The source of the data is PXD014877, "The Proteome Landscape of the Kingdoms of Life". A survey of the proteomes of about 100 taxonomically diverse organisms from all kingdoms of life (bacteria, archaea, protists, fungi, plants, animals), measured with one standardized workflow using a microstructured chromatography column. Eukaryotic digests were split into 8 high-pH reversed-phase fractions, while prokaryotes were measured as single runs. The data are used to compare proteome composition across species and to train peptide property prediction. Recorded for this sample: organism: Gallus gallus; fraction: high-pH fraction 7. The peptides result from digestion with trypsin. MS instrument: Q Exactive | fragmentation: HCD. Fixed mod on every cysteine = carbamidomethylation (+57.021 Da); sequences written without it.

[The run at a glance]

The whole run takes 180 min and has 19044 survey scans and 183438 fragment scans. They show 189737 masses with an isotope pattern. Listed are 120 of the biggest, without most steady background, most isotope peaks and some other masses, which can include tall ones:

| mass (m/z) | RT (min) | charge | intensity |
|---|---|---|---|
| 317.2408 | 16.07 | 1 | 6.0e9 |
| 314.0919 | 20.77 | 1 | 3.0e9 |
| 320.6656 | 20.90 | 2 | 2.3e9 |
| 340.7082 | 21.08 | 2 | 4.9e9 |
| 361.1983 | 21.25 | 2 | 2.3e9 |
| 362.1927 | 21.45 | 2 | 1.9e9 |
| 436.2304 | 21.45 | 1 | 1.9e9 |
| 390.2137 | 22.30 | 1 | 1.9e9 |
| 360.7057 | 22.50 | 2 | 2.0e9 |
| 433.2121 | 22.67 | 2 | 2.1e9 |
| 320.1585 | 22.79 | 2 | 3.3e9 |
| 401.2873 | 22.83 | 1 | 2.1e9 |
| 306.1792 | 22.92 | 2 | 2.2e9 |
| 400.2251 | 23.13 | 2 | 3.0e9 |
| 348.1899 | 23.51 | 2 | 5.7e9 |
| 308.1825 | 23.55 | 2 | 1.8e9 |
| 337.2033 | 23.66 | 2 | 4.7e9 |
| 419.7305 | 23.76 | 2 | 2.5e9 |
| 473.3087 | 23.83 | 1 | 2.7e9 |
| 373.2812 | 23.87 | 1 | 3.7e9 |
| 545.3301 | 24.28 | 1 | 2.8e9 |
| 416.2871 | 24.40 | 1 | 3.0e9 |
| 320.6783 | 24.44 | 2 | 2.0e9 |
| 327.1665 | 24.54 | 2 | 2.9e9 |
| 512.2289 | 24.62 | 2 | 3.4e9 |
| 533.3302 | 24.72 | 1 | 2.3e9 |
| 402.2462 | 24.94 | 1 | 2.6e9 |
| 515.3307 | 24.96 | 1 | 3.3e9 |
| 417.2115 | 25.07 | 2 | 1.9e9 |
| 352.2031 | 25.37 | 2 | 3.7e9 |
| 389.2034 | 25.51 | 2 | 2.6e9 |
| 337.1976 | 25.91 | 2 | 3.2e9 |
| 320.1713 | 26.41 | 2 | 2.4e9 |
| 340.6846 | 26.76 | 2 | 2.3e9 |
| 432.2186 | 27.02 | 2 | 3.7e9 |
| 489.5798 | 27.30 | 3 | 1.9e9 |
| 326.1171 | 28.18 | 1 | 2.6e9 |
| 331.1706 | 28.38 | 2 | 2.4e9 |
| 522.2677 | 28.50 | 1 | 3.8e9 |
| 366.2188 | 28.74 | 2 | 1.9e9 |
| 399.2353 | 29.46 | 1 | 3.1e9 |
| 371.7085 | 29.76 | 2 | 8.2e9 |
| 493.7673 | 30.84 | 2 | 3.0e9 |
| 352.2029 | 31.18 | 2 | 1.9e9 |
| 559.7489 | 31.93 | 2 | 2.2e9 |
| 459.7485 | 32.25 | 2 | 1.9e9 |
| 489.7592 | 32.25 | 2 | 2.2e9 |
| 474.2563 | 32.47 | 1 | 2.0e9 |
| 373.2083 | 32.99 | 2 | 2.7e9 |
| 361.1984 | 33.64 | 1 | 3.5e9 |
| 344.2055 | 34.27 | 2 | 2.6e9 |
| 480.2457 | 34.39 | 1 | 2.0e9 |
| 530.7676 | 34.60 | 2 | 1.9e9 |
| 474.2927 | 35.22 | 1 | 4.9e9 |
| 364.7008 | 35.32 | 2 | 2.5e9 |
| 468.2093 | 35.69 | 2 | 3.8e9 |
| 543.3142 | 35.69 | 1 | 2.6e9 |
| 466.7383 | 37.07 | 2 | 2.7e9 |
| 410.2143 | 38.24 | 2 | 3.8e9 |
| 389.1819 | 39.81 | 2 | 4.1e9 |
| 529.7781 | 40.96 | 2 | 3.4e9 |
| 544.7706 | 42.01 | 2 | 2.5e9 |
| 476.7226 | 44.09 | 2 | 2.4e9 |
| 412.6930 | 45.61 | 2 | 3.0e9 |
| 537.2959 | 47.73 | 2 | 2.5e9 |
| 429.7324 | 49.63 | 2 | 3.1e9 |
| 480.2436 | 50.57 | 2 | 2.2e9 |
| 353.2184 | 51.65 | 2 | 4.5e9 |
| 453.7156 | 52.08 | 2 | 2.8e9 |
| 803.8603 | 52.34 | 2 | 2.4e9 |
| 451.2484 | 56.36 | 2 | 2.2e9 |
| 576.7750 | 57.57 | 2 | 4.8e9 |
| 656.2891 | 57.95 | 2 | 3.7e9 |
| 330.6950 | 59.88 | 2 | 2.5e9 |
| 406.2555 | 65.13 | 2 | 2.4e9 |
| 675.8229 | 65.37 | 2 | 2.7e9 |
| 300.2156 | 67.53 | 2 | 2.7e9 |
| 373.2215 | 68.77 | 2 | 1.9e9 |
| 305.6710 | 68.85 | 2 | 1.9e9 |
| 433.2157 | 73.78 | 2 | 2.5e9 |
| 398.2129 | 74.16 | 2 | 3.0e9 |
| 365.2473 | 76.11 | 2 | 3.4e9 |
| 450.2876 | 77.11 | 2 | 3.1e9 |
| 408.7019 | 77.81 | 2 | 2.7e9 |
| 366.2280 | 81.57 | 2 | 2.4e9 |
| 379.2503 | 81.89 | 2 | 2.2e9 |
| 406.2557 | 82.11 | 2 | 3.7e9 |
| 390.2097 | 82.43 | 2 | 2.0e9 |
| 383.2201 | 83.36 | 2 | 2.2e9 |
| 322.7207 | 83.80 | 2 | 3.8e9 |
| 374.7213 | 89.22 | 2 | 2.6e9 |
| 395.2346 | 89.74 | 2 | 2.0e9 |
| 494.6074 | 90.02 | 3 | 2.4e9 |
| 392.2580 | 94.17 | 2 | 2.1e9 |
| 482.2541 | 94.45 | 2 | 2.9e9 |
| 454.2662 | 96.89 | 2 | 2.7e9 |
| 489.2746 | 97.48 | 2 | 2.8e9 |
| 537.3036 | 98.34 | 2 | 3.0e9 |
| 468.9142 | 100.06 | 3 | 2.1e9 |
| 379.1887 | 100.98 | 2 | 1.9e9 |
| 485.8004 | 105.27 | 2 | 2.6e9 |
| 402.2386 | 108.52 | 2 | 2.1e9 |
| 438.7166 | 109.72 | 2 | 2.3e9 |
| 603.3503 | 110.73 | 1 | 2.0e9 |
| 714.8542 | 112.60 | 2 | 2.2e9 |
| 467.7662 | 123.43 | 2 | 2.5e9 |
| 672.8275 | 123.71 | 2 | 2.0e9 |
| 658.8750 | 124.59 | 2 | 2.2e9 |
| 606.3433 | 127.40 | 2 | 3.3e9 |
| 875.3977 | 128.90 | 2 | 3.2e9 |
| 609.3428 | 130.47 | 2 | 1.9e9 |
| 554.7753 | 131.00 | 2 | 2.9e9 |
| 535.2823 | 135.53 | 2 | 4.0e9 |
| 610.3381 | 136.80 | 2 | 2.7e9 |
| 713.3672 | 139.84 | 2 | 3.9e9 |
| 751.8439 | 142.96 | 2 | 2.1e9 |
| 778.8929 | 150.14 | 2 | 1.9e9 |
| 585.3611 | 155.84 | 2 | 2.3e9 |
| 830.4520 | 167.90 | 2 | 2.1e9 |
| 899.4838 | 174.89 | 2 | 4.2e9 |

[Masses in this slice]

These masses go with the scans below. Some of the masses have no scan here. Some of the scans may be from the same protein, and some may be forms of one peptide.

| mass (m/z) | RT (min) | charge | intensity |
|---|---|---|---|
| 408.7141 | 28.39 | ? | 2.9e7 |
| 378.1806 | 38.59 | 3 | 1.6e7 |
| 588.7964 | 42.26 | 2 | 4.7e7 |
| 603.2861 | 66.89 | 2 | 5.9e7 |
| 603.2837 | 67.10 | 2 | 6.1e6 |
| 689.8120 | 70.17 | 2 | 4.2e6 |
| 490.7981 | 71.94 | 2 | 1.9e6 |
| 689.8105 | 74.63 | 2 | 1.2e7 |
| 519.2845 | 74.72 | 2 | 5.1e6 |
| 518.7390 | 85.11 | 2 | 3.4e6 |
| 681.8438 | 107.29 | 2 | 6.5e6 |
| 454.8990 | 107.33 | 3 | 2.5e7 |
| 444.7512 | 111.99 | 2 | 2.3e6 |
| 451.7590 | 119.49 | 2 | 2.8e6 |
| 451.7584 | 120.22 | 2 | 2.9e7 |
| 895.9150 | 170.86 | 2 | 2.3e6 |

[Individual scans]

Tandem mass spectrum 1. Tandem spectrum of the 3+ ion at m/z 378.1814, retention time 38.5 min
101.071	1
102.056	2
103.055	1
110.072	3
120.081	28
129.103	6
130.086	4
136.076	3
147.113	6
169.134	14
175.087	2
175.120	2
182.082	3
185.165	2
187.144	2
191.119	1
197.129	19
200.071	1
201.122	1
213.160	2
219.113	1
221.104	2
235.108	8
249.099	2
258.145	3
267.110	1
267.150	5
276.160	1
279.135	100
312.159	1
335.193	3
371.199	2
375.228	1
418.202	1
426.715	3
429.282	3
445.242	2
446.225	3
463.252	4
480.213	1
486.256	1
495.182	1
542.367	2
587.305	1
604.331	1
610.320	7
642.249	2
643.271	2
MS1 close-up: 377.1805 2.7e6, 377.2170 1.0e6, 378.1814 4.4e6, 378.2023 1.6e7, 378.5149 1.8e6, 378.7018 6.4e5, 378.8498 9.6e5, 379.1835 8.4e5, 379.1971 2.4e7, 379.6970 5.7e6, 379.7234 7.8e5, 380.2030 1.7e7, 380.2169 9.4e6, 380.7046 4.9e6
What it could be: {"DFEHQTVEK": "firm"}
Source protein: Replication factor C subunit 1 (RFC1, A0A8V0YSN6)
Annotation:
- 147.113: y1
- 276.160: y2
- 375.228: y3
- 604.331: y5
- 371.199: y6 2+
- 129.103: y1-H2O
- 130.086: y1-NH3
- 258.145: y2-H2O
- 587.305: y5-NH3
- 426.715: y7-H2O 2+
- 235.108: a2
- 101.071: Q immonium
- 102.056: E immonium
- 110.072: H immonium
- 120.081: F immonium

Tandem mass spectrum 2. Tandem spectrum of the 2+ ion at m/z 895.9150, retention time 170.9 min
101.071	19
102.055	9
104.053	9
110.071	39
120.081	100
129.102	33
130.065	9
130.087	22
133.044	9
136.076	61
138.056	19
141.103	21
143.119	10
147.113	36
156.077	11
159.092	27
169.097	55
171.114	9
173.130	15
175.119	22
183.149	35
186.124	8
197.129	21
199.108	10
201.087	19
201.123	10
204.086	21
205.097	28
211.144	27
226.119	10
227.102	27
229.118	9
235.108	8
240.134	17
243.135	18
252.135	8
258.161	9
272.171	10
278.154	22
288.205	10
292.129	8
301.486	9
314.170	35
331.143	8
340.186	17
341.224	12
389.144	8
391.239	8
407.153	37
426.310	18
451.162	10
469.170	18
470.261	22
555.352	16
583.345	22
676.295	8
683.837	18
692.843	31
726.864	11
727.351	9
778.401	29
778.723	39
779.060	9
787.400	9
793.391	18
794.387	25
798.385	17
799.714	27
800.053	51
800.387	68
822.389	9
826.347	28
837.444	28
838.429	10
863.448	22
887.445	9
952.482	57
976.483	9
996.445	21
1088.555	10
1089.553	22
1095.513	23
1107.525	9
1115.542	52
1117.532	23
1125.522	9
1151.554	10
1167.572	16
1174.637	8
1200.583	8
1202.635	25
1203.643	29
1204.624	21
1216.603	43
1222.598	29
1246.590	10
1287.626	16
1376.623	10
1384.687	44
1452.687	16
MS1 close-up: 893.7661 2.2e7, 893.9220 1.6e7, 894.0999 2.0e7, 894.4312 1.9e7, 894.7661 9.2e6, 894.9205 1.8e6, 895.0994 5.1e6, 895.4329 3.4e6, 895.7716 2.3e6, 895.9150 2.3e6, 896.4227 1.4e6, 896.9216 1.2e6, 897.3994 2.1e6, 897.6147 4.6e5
What it could be: {"FGSDPATYN[Deamidated]GFLEIMK": "good"}
Source protein: Paired amphipathic helix protein Sin3b (SIN3B, O75182, Homo sapiens)
Annotation:
- 147.113: y1
- 278.154: y2
- 391.239: y3
- 837.444: y7
- 952.482: y8
- 1115.542: y9
- 1216.603: y10
- 1287.626: y11
- 1384.687: y12
- 692.843: y12 2+
- 822.389: y15 2+
- 205.097: b2
- 292.129: b3
- 407.153: b4
- 676.295: b7
- 129.102: y1-H2O
- 130.087: y1-NH3
- 683.837: y12-H2O 2+
- 389.144: b4-H2O
- 102.055: E immonium
- 104.053: M immonium
- 120.081: F immonium
- 136.076: Y immonium

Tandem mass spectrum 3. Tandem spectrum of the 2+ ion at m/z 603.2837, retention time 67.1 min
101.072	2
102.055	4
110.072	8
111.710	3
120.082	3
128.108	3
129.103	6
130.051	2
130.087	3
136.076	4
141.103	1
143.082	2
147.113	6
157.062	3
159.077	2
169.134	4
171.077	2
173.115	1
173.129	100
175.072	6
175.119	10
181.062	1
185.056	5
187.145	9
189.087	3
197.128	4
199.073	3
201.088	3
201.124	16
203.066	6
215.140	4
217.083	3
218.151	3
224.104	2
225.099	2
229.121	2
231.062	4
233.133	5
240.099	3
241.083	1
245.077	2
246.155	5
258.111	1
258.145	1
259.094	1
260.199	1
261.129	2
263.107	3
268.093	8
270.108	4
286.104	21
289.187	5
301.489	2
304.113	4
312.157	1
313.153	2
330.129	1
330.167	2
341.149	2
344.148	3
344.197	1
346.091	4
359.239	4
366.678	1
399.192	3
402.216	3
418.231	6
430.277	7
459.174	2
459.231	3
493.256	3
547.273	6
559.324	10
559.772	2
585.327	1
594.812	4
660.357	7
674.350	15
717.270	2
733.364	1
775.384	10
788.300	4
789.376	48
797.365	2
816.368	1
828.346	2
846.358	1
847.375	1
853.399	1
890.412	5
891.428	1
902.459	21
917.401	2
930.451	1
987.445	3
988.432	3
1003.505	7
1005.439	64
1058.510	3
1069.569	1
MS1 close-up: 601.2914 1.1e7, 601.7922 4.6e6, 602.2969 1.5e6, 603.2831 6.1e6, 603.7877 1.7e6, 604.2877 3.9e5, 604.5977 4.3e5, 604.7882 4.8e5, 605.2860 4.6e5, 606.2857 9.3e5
What it could be: {"DSTLDDEAIAR": "firm"}
Source protein: Replication factor C subunit 1 (RFC1, A0A8V0YSN6)
Annotation:
- 175.119: y1
- 246.155: y2
- 359.239: y3
- 430.277: y4
- 559.324: y5
- 674.350: y6
- 789.376: y7
- 902.459: y8
- 1003.505: y9
- 203.066: b2
- 304.113: b3
- 493.256: y9-H2O 2+
- 185.056: b2-H2O
- 286.104: b3-H2O
- 399.192: b4-H2O
- 175.072: a2
- 312.157: int(TLD-H2O)
- 330.167: int(TLD)
- 344.148: int(LDD)
- 102.055: E immonium

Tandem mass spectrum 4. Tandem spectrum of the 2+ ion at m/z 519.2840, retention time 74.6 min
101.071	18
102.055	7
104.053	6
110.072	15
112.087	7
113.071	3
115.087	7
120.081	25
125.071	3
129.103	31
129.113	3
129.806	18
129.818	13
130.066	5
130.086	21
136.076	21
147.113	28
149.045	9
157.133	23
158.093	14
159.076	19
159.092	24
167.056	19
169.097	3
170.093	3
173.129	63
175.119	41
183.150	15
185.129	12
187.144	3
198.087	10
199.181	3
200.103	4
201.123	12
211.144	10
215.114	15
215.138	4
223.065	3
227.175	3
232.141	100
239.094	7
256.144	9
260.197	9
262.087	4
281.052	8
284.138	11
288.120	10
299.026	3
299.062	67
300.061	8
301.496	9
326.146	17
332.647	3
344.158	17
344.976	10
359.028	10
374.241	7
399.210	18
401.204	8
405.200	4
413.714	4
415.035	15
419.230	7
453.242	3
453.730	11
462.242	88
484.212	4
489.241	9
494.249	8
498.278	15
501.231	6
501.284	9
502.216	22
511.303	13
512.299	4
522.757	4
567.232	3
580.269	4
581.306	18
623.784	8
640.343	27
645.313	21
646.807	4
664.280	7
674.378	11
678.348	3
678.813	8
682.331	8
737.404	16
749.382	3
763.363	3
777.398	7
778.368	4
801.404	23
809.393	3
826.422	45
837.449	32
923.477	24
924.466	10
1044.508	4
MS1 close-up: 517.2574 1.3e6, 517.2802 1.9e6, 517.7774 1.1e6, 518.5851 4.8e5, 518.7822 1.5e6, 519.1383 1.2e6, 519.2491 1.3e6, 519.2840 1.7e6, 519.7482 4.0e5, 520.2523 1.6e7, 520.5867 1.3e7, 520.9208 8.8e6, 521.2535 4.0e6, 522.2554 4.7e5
What it could be: {"LPWEHNLK with an M+1 precursor": "firm"}
Source protein: Serine/threonine-protein kinase VRK2 (VRK2, A0A8V0Z124)
Annotation:
- 147.113: y1
- 260.197: y2
- 374.241: y3
- 511.303: y4
- 640.343: y5
- 826.422: y6
- 413.714: y6 2+
- 923.477: y7
- 462.242: y7 2+
- 211.144: b2
- 129.103: y1-H2O
- 130.086: y1-NH3
- 809.393: y6-NH3
- 405.200: y6-NH3 2+
- 453.730: y7-NH3 2+
- 645.313: b5-H2O
- 183.150: a2
- 567.232: int(WEHN)
- 664.280: int(PWEHN)
- 102.055: E immonium
- 110.072: H immonium
- 159.092: W immonium

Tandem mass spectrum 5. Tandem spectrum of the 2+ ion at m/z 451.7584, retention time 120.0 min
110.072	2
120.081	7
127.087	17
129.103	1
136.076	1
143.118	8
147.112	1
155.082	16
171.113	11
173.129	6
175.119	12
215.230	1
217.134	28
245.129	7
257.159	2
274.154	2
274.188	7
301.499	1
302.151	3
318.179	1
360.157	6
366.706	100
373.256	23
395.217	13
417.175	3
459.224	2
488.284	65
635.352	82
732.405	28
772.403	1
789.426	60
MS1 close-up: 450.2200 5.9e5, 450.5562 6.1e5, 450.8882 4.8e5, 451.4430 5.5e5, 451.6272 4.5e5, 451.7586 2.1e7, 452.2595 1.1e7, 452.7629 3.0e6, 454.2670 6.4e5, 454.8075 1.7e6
What it could be: {"LGPFDVVR": "firm"}
Source protein: Replication factor C subunit 1 (RFC1, A0A8V0YSN6)
Annotation:
- 175.119: y1
- 274.188: y2
- 373.256: y3
- 488.284: y4
- 635.352: y5
- 318.179: y5 2+
- 732.405: y6
- 366.706: y6 2+
- 789.426: y7
- 395.217: y7 2+
- 171.113: b2
- 257.159: y2-NH3
- 772.403: y7-NH3
- 143.118: a2
- 127.087: int(GP-CO)
- 155.082: int(GP)
- 217.134: int(PF-CO)
- 245.129: int(PF)
- 302.151: int(GPF)
- 360.157: int(PFD)
- 417.175: int(GPFD)
- 459.224: int(PFDV)
- 120.081: F immonium

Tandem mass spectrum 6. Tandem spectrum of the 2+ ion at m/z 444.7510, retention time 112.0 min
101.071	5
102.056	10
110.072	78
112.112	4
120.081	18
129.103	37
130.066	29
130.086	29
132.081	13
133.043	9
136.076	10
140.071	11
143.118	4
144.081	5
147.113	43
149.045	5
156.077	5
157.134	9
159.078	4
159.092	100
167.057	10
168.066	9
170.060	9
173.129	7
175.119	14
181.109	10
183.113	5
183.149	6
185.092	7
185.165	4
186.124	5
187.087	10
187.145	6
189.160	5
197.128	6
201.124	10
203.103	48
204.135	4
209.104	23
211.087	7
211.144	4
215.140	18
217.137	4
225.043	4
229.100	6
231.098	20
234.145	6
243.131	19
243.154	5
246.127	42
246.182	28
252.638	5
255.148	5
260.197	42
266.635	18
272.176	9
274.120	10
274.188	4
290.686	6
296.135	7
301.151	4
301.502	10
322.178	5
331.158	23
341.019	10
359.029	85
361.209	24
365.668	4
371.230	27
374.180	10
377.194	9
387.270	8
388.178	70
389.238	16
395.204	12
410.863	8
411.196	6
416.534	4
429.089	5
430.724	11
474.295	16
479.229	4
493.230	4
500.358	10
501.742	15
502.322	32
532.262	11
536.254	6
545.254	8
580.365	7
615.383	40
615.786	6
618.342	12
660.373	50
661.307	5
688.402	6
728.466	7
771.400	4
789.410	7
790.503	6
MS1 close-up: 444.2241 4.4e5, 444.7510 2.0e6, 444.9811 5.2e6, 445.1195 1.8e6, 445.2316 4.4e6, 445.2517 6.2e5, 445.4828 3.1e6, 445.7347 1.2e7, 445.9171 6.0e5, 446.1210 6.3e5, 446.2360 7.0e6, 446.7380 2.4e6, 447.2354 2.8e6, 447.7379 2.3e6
What it could be: {"CLDLLVR": "good"}
Source protein: Nuclear factor NF-kappa-B p100 subunit (NFKB2, P98150)
Annotation:
- 175.119: y1
- 274.188: y2
- 387.270: y3
- 500.358: y4
- 615.383: y5
- 728.466: y6
- 274.120: b2
- 133.043: a1
- 246.127: a2

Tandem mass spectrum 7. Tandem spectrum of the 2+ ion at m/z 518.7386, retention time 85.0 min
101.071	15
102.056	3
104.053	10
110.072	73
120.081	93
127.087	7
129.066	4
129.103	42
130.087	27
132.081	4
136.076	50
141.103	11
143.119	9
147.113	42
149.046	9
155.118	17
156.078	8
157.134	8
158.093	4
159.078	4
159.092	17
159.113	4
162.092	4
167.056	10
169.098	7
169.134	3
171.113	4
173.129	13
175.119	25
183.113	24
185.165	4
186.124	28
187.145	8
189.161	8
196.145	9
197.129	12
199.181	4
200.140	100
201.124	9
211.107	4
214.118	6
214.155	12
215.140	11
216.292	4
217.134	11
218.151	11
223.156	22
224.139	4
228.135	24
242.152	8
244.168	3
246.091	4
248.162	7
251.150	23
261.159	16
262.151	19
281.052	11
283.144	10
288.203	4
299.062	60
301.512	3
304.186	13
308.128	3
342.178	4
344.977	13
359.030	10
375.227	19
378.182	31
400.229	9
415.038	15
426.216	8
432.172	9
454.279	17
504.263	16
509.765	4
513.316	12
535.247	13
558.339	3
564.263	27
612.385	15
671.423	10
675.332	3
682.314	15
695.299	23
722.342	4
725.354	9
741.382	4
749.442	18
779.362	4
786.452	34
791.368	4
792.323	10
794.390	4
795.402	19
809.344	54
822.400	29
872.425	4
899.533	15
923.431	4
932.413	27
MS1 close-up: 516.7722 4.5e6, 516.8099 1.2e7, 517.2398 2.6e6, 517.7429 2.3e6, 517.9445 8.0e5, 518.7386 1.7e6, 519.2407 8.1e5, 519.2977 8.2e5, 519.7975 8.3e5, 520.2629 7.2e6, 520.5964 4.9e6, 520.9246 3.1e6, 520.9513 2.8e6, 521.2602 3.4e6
What it could be: {"NLNMWCAK": "firm"}
Source protein: Replication factor C subunit 1 (RFC1, A0A8V0YSN6)
Annotation:
- 147.113: y1
- 218.151: y2
- 378.182: y3
- 564.263: y4
- 695.299: y5
- 809.344: y6
- 228.135: b2
- 342.178: b3
- 129.103: y1-H2O
- 130.087: y1-NH3
- 201.124: y2-NH3
- 792.323: y6-NH3
- 211.107: b2-NH3
- 200.140: a2
- 432.172: int(NMW)
- 104.053: M immonium
- 159.092: W immonium

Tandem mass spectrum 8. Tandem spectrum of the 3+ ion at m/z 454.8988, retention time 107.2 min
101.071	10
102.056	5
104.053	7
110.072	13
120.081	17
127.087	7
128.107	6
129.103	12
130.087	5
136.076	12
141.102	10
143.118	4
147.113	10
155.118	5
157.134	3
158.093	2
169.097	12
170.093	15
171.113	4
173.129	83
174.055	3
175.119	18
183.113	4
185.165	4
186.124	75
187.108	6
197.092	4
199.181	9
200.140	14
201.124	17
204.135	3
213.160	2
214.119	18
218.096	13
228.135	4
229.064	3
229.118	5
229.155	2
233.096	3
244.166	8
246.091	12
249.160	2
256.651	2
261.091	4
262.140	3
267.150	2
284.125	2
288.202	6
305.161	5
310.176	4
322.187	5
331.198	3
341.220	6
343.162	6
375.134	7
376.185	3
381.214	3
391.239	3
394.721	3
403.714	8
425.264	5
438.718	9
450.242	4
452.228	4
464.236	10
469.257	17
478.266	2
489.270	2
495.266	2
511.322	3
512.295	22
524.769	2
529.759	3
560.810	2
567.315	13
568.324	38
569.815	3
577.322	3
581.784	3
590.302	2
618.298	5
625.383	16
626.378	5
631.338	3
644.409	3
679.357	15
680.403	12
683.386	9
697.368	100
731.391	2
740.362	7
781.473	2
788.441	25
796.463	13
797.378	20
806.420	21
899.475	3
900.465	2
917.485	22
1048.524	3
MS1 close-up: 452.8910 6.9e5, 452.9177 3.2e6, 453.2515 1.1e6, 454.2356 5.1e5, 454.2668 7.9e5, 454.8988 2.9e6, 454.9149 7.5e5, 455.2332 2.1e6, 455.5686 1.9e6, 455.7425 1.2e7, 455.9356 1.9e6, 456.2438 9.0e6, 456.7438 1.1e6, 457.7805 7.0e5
What it could be: {"TVNMEYLSHLR": "firm"}
Source protein: Replication factor C subunit 1 (RFC1, A0A8V0YSN6)
Annotation:
- 175.119: y1
- 288.202: y2
- 425.264: y3
- 512.295: y4
- 256.651: y4 2+
- 625.383: y5
- 788.441: y6
- 394.721: y6 2+
- 917.485: y7
- 1048.524: y8
- 524.769: y8 2+
- 581.784: y9 2+
- 201.124: b2
- 158.093: y1-NH3
- 495.266: y4-NH3
- 899.475: y7-H2O
- 900.465: y7-NH3
- 450.242: y7-H2O 2+
- 183.113: b2-H2O
- 173.129: a2
- 375.134: int(NME)
- 102.056: E immonium
- 104.053: M immonium
- 110.072: H immonium
- 136.076: Y immonium

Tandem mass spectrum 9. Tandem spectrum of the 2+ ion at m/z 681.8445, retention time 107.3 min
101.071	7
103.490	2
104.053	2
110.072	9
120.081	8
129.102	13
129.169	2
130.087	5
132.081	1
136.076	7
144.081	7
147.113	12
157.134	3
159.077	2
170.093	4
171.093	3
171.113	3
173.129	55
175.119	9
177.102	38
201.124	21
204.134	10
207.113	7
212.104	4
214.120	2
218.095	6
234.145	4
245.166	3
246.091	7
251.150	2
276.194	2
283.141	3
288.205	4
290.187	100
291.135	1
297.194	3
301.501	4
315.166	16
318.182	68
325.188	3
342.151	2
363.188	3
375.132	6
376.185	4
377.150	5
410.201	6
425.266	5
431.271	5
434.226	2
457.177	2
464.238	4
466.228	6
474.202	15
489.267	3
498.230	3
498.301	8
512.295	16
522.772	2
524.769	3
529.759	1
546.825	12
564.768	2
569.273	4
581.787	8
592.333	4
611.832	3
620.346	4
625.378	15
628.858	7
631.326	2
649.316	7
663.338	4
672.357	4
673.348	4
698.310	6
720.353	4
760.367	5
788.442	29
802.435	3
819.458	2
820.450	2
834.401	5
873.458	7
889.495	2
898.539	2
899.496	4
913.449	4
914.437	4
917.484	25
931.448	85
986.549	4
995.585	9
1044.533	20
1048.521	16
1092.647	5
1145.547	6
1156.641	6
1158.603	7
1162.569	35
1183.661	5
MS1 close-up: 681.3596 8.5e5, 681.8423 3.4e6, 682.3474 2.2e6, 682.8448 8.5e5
The same neutral mass as scan 8, in a different charge state and at about the same time. The peaks in common include that scan's y3, y4, y5, y6, y7, y8, y8 2+ and y9 2+.
What it could be: {"TVNMEYLSHLR": "firm"}
Source protein: Replication factor C subunit 1 (RFC1, A0A8V0YSN6)
Annotation:
- 175.119: y1
- 288.205: y2
- 425.266: y3
- 512.295: y4
- 625.378: y5
- 788.442: y6
- 917.484: y7
- 1048.521: y8
- 524.769: y8 2+
- 1162.569: y9
- 581.787: y9 2+
- 631.326: y10 2+
- 201.124: b2
- 315.166: b3
- 1145.547: y9-NH3
- 173.129: a2
- 375.132: int(NME)
- 474.202: int(VNME)
- 104.053: M immonium
- 110.072: H immonium
- 136.076: Y immonium

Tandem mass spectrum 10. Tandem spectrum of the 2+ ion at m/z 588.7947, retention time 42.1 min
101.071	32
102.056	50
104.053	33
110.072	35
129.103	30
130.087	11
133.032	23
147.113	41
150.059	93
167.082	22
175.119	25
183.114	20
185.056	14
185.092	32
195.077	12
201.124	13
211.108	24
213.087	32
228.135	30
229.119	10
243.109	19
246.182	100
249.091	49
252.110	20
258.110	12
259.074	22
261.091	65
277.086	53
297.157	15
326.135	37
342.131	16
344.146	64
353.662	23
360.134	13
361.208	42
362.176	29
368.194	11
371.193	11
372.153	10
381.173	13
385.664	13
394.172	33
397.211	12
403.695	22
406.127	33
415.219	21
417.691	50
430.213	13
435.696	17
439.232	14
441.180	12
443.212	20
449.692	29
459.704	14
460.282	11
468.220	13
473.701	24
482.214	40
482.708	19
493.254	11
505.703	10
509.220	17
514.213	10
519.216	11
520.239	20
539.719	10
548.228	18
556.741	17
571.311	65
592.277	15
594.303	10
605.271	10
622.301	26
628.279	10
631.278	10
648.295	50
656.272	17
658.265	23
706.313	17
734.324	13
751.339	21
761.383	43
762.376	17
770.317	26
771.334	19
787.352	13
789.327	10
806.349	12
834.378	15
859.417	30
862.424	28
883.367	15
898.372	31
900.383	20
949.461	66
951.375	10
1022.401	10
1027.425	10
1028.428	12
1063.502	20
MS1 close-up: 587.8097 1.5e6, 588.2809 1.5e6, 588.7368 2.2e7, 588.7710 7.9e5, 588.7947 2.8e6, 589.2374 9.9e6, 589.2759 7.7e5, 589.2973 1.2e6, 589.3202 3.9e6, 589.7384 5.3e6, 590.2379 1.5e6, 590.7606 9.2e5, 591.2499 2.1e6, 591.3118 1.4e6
What it could be: {"LNSTIQETDR": "good"}
Source protein: Serine/threonine-protein kinase VRK2 (VRK2, A0A8V0Z124)
Annotation:
- 175.119: y1
- 520.239: y4
- 648.295: y5
- 761.383: y6
- 862.424: y7
- 949.461: y8
- 1063.502: y9
- 228.135: b2
- 211.108: b2-NH3
- 297.157: b3-H2O
- 101.071: Q immonium
- 102.056: E immonium

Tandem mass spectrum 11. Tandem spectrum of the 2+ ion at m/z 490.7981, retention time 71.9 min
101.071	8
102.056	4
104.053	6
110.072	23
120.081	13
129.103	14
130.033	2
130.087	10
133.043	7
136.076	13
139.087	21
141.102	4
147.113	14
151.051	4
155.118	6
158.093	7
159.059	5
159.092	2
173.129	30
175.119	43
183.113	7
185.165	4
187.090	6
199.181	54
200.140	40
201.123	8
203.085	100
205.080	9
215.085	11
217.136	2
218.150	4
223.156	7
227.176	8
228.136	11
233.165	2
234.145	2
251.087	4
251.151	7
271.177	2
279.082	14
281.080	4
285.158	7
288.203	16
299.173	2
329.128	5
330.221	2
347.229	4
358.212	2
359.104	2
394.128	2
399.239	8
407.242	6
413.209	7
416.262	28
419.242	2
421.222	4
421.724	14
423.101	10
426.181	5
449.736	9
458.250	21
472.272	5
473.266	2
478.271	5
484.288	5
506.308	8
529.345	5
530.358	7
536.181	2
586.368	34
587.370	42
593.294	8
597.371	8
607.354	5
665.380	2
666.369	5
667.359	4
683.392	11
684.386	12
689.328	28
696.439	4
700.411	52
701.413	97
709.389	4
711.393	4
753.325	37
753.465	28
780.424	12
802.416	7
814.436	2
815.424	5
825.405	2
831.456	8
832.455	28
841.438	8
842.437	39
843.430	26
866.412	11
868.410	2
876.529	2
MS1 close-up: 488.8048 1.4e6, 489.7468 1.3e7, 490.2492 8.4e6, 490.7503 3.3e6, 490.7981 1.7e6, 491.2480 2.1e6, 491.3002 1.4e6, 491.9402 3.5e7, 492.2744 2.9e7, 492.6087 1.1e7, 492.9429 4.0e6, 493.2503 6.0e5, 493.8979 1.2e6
What it could be: {"NLGVLHVTK": "fair"}
Source protein: Nuclear factor NF-kappa-B p100 subunit (NFKB2, P98150), if the peptide is right
Annotation:
- 147.113: y1
- 347.229: y3
- 484.288: y4
- 597.371: y5
- 696.439: y6
- 753.465: y7
- 228.136: b2
- 285.158: b3
- 129.103: y1-H2O
- 130.087: y1-NH3
- 358.212: b7-H2O 2+
- 200.140: a2
- 110.072: H immonium

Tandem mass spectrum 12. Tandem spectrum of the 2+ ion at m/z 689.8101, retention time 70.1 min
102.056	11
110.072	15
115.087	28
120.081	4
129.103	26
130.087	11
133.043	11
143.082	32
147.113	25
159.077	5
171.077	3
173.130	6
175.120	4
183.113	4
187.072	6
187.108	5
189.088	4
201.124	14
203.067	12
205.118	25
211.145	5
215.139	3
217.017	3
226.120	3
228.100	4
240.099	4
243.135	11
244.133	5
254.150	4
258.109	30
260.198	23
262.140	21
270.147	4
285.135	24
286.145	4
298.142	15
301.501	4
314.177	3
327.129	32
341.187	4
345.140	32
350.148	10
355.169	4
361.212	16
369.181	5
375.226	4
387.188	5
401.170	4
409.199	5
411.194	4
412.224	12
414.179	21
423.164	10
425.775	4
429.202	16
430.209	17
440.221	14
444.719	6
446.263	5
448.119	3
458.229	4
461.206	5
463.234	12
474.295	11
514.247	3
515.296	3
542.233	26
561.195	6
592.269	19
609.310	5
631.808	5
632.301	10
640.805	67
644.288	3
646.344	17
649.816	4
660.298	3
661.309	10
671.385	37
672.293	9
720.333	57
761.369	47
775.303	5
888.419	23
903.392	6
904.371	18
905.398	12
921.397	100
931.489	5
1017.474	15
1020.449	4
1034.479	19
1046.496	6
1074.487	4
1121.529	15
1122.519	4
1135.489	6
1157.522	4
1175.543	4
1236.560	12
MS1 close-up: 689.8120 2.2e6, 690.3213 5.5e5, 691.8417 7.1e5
What it could be: {"AADSICDGDLVDK": "firm"}
Source protein: Replication factor C subunit 1 (RFC1, A0A8V0YSN6)
Annotation:
- 147.113: y1
- 262.140: y2
- 361.212: y3
- 474.295: y4
- 646.344: y6
- 761.369: y7
- 921.397: y8
- 461.206: y8 2+
- 1034.479: y9
- 1121.529: y10
- 1236.560: y11
- 143.082: b2
- 258.109: b3
- 345.140: b4
- 458.229: b5
- 129.103: y1-H2O
- 130.087: y1-NH3
- 244.133: y2-H2O
- 903.392: y8-H2O
- 904.371: y8-NH3
- 1017.474: y9-NH3
- 240.099: b3-H2O
- 327.129: b4-H2O
- 440.221: b5-H2O
- 115.087: a2
- 159.077: int(AD-CO)
- 173.130: int(SI-CO)
- 183.113: int(SI-H2O)
- 187.072: int(AD)
- 201.124: int(SI)
- 203.067: int(DS)
- 387.188: int(ADSI)
- 401.170: int(DGDL)
- 133.043: C(cam) immonium

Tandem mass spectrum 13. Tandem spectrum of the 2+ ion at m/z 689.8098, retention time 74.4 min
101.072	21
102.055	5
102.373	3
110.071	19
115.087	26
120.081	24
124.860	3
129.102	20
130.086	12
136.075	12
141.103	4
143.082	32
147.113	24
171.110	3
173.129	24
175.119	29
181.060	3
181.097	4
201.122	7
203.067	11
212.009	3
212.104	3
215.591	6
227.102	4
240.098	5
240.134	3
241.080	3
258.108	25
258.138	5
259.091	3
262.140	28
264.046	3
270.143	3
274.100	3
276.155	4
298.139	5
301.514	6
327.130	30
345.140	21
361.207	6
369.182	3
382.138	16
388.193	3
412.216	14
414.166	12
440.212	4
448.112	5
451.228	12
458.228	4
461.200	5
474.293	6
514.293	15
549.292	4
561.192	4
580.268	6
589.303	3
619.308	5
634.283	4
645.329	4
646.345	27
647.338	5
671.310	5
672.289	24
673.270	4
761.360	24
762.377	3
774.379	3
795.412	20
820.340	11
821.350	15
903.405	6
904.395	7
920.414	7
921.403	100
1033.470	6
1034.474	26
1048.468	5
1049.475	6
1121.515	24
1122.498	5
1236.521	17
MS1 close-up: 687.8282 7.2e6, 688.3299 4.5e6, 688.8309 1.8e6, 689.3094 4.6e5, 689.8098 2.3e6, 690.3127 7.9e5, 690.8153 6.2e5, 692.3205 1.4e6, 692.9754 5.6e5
The same precursor as scan 12, but 4 min later. Recurring here: scan 12's y3, y4, y6, y7, y8, y8 2+, y9 and y10.
What it could be: {"AADSICDGDLVDK": "firm"}
Source protein: Replication factor C subunit 1 (RFC1, A0A8V0YSN6)
Annotation:
- 147.113: y1
- 262.140: y2
- 361.207: y3
- 474.293: y4
- 646.345: y6
- 761.360: y7
- 921.403: y8
- 461.200: y8 2+
- 1034.474: y9
- 1121.515: y10
- 1236.521: y11
- 143.082: b2
- 258.108: b3
- 345.140: b4
- 458.228: b5
- 129.102: y1-H2O
- 130.086: y1-NH3
- 903.405: y8-H2O
- 240.098: b3-H2O
- 327.130: b4-H2O
- 440.212: b5-H2O
- 115.087: a2
- 173.129: int(SI-CO)
- 201.122: int(SI)
- 203.067: int(DS)
- 448.112: int(CDGD)

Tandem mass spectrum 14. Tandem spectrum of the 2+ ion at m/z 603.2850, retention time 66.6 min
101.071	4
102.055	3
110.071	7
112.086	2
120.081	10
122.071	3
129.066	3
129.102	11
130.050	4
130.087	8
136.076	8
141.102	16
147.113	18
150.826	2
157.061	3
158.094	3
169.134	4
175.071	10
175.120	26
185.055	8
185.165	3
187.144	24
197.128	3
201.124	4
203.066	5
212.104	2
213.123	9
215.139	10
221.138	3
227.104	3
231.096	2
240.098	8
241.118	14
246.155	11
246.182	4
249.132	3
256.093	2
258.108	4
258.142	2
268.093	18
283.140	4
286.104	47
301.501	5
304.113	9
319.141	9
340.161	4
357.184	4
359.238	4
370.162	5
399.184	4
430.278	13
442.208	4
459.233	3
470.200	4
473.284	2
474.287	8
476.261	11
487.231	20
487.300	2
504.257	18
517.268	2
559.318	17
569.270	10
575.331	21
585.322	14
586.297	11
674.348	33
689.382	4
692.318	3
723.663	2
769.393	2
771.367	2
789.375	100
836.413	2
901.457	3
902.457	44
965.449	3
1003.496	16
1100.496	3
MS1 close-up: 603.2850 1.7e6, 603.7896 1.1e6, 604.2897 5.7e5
The same precursor as scan 3. The peaks in common include that scan's y2, y3, y4, y5, y6, y7, y8 and y9.
What it could be: {"DSTLDDEAIAR": "firm"}
Source protein: Replication factor C subunit 1 (RFC1, A0A8V0YSN6)
Annotation:
- 175.120: y1
- 246.155: y2
- 359.238: y3
- 430.278: y4
- 559.318: y5
- 674.348: y6
- 789.375: y7
- 902.457: y8
- 1003.496: y9
- 203.066: b2
- 304.113: b3
- 158.094: y1-NH3
- 771.367: y7-H2O
- 185.055: b2-H2O
- 286.104: b3-H2O
- 399.184: b4-H2O
- 175.071: a2
- 187.144: int(TL-CO)
- 197.128: int(TL-H2O)
- 215.139: int(TL)
- 102.055: E immonium
- 112.086: R-NH3 immonium

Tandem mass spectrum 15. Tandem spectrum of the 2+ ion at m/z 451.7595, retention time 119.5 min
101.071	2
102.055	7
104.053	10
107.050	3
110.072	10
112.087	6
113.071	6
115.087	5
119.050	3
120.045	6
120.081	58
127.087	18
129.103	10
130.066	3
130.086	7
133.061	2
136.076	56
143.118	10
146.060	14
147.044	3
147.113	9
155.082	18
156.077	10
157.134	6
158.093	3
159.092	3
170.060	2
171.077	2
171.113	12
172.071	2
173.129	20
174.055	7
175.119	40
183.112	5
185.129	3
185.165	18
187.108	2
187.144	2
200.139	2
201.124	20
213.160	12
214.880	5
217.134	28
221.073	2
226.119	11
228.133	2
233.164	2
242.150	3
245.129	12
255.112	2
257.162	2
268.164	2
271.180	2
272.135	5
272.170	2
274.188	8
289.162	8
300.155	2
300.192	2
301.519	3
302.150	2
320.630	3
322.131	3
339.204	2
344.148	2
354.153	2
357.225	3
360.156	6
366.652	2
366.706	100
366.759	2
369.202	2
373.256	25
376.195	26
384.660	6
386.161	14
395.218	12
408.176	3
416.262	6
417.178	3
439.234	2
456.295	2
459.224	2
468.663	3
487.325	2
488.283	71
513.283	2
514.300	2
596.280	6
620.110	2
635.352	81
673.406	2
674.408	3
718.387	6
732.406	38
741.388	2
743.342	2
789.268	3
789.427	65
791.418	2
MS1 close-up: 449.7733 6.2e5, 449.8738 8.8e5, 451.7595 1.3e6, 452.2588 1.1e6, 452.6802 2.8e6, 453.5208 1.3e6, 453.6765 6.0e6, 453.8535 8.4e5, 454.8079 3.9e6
The same precursor as scan 5. Shared peaks include that scan's y2, y3, y4, y5, y6, y6 2+, y7 and y7 2+.
What it could be: {"LGPFDVVR": "firm"}
Source protein: Replication factor C subunit 1 (RFC1, A0A8V0YSN6)
Annotation:
- 175.119: y1
- 274.188: y2
- 373.256: y3
- 488.283: y4
- 635.352: y5
- 732.406: y6
- 366.706: y6 2+
- 789.427: y7
- 395.218: y7 2+
- 171.113: b2
- 268.164: b3
- 158.093: y1-NH3
- 257.162: y2-NH3
- 143.118: a2
- 127.087: int(GP-CO)
- 155.082: int(GP)
- 217.134: int(PF-CO)
- 245.129: int(PF)
- 302.150: int(GPF)
- 360.156: int(PFD)
- 417.178: int(GPFD)
- 459.224: int(PFDV)
- 112.087: R-NH3 immonium
- 120.081: F immonium

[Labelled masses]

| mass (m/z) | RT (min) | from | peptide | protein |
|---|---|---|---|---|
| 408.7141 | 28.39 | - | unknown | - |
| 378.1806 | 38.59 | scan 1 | DFEHQTVEK | RFC1 |
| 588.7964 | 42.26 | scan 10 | LNSTIQETDR | VRK2 |
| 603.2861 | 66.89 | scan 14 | DSTLDDEAIAR | RFC1 |
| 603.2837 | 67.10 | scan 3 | DSTLDDEAIAR | RFC1 |
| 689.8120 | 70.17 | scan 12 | AADSICDGDLVDK | RFC1 |
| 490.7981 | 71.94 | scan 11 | NLGVLHVTK (uncertain) | NFKB2, if the peptide is right |
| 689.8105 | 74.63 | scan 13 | AADSICDGDLVDK | RFC1 |
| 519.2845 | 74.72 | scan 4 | LPWEHNLK with an M+1 precursor | VRK2 |
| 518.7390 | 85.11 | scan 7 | NLNMWCAK | RFC1 |
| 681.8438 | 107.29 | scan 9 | TVNMEYLSHLR | RFC1 |
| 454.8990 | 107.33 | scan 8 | TVNMEYLSHLR | RFC1 |
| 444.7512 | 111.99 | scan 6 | CLDLLVR | NFKB2 |
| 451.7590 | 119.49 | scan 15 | LGPFDVVR | RFC1 |
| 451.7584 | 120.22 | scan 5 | LGPFDVVR | RFC1 |
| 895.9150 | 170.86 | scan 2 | FGSDPATYN[Deamidated]GFLEIMK | SIN3B |

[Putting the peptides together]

- Scans 1, 3, 5, 7, 8, 9, 12, 13, 14 and 15: 6 peptides of Replication factor C subunit 1 (RFC1, A0A8V0YSN6). These scans cover residues 204-214, 563-571, 823-830, 852-859, 917-929 and 999-1009 of its 1158 residues.
- Scans 4 and 10: 2 peptides of Serine/threonine-protein kinase VRK2 (VRK2, A0A8V0Z124). These scans cover residues 251-258 and 453-462 of its 539 residues.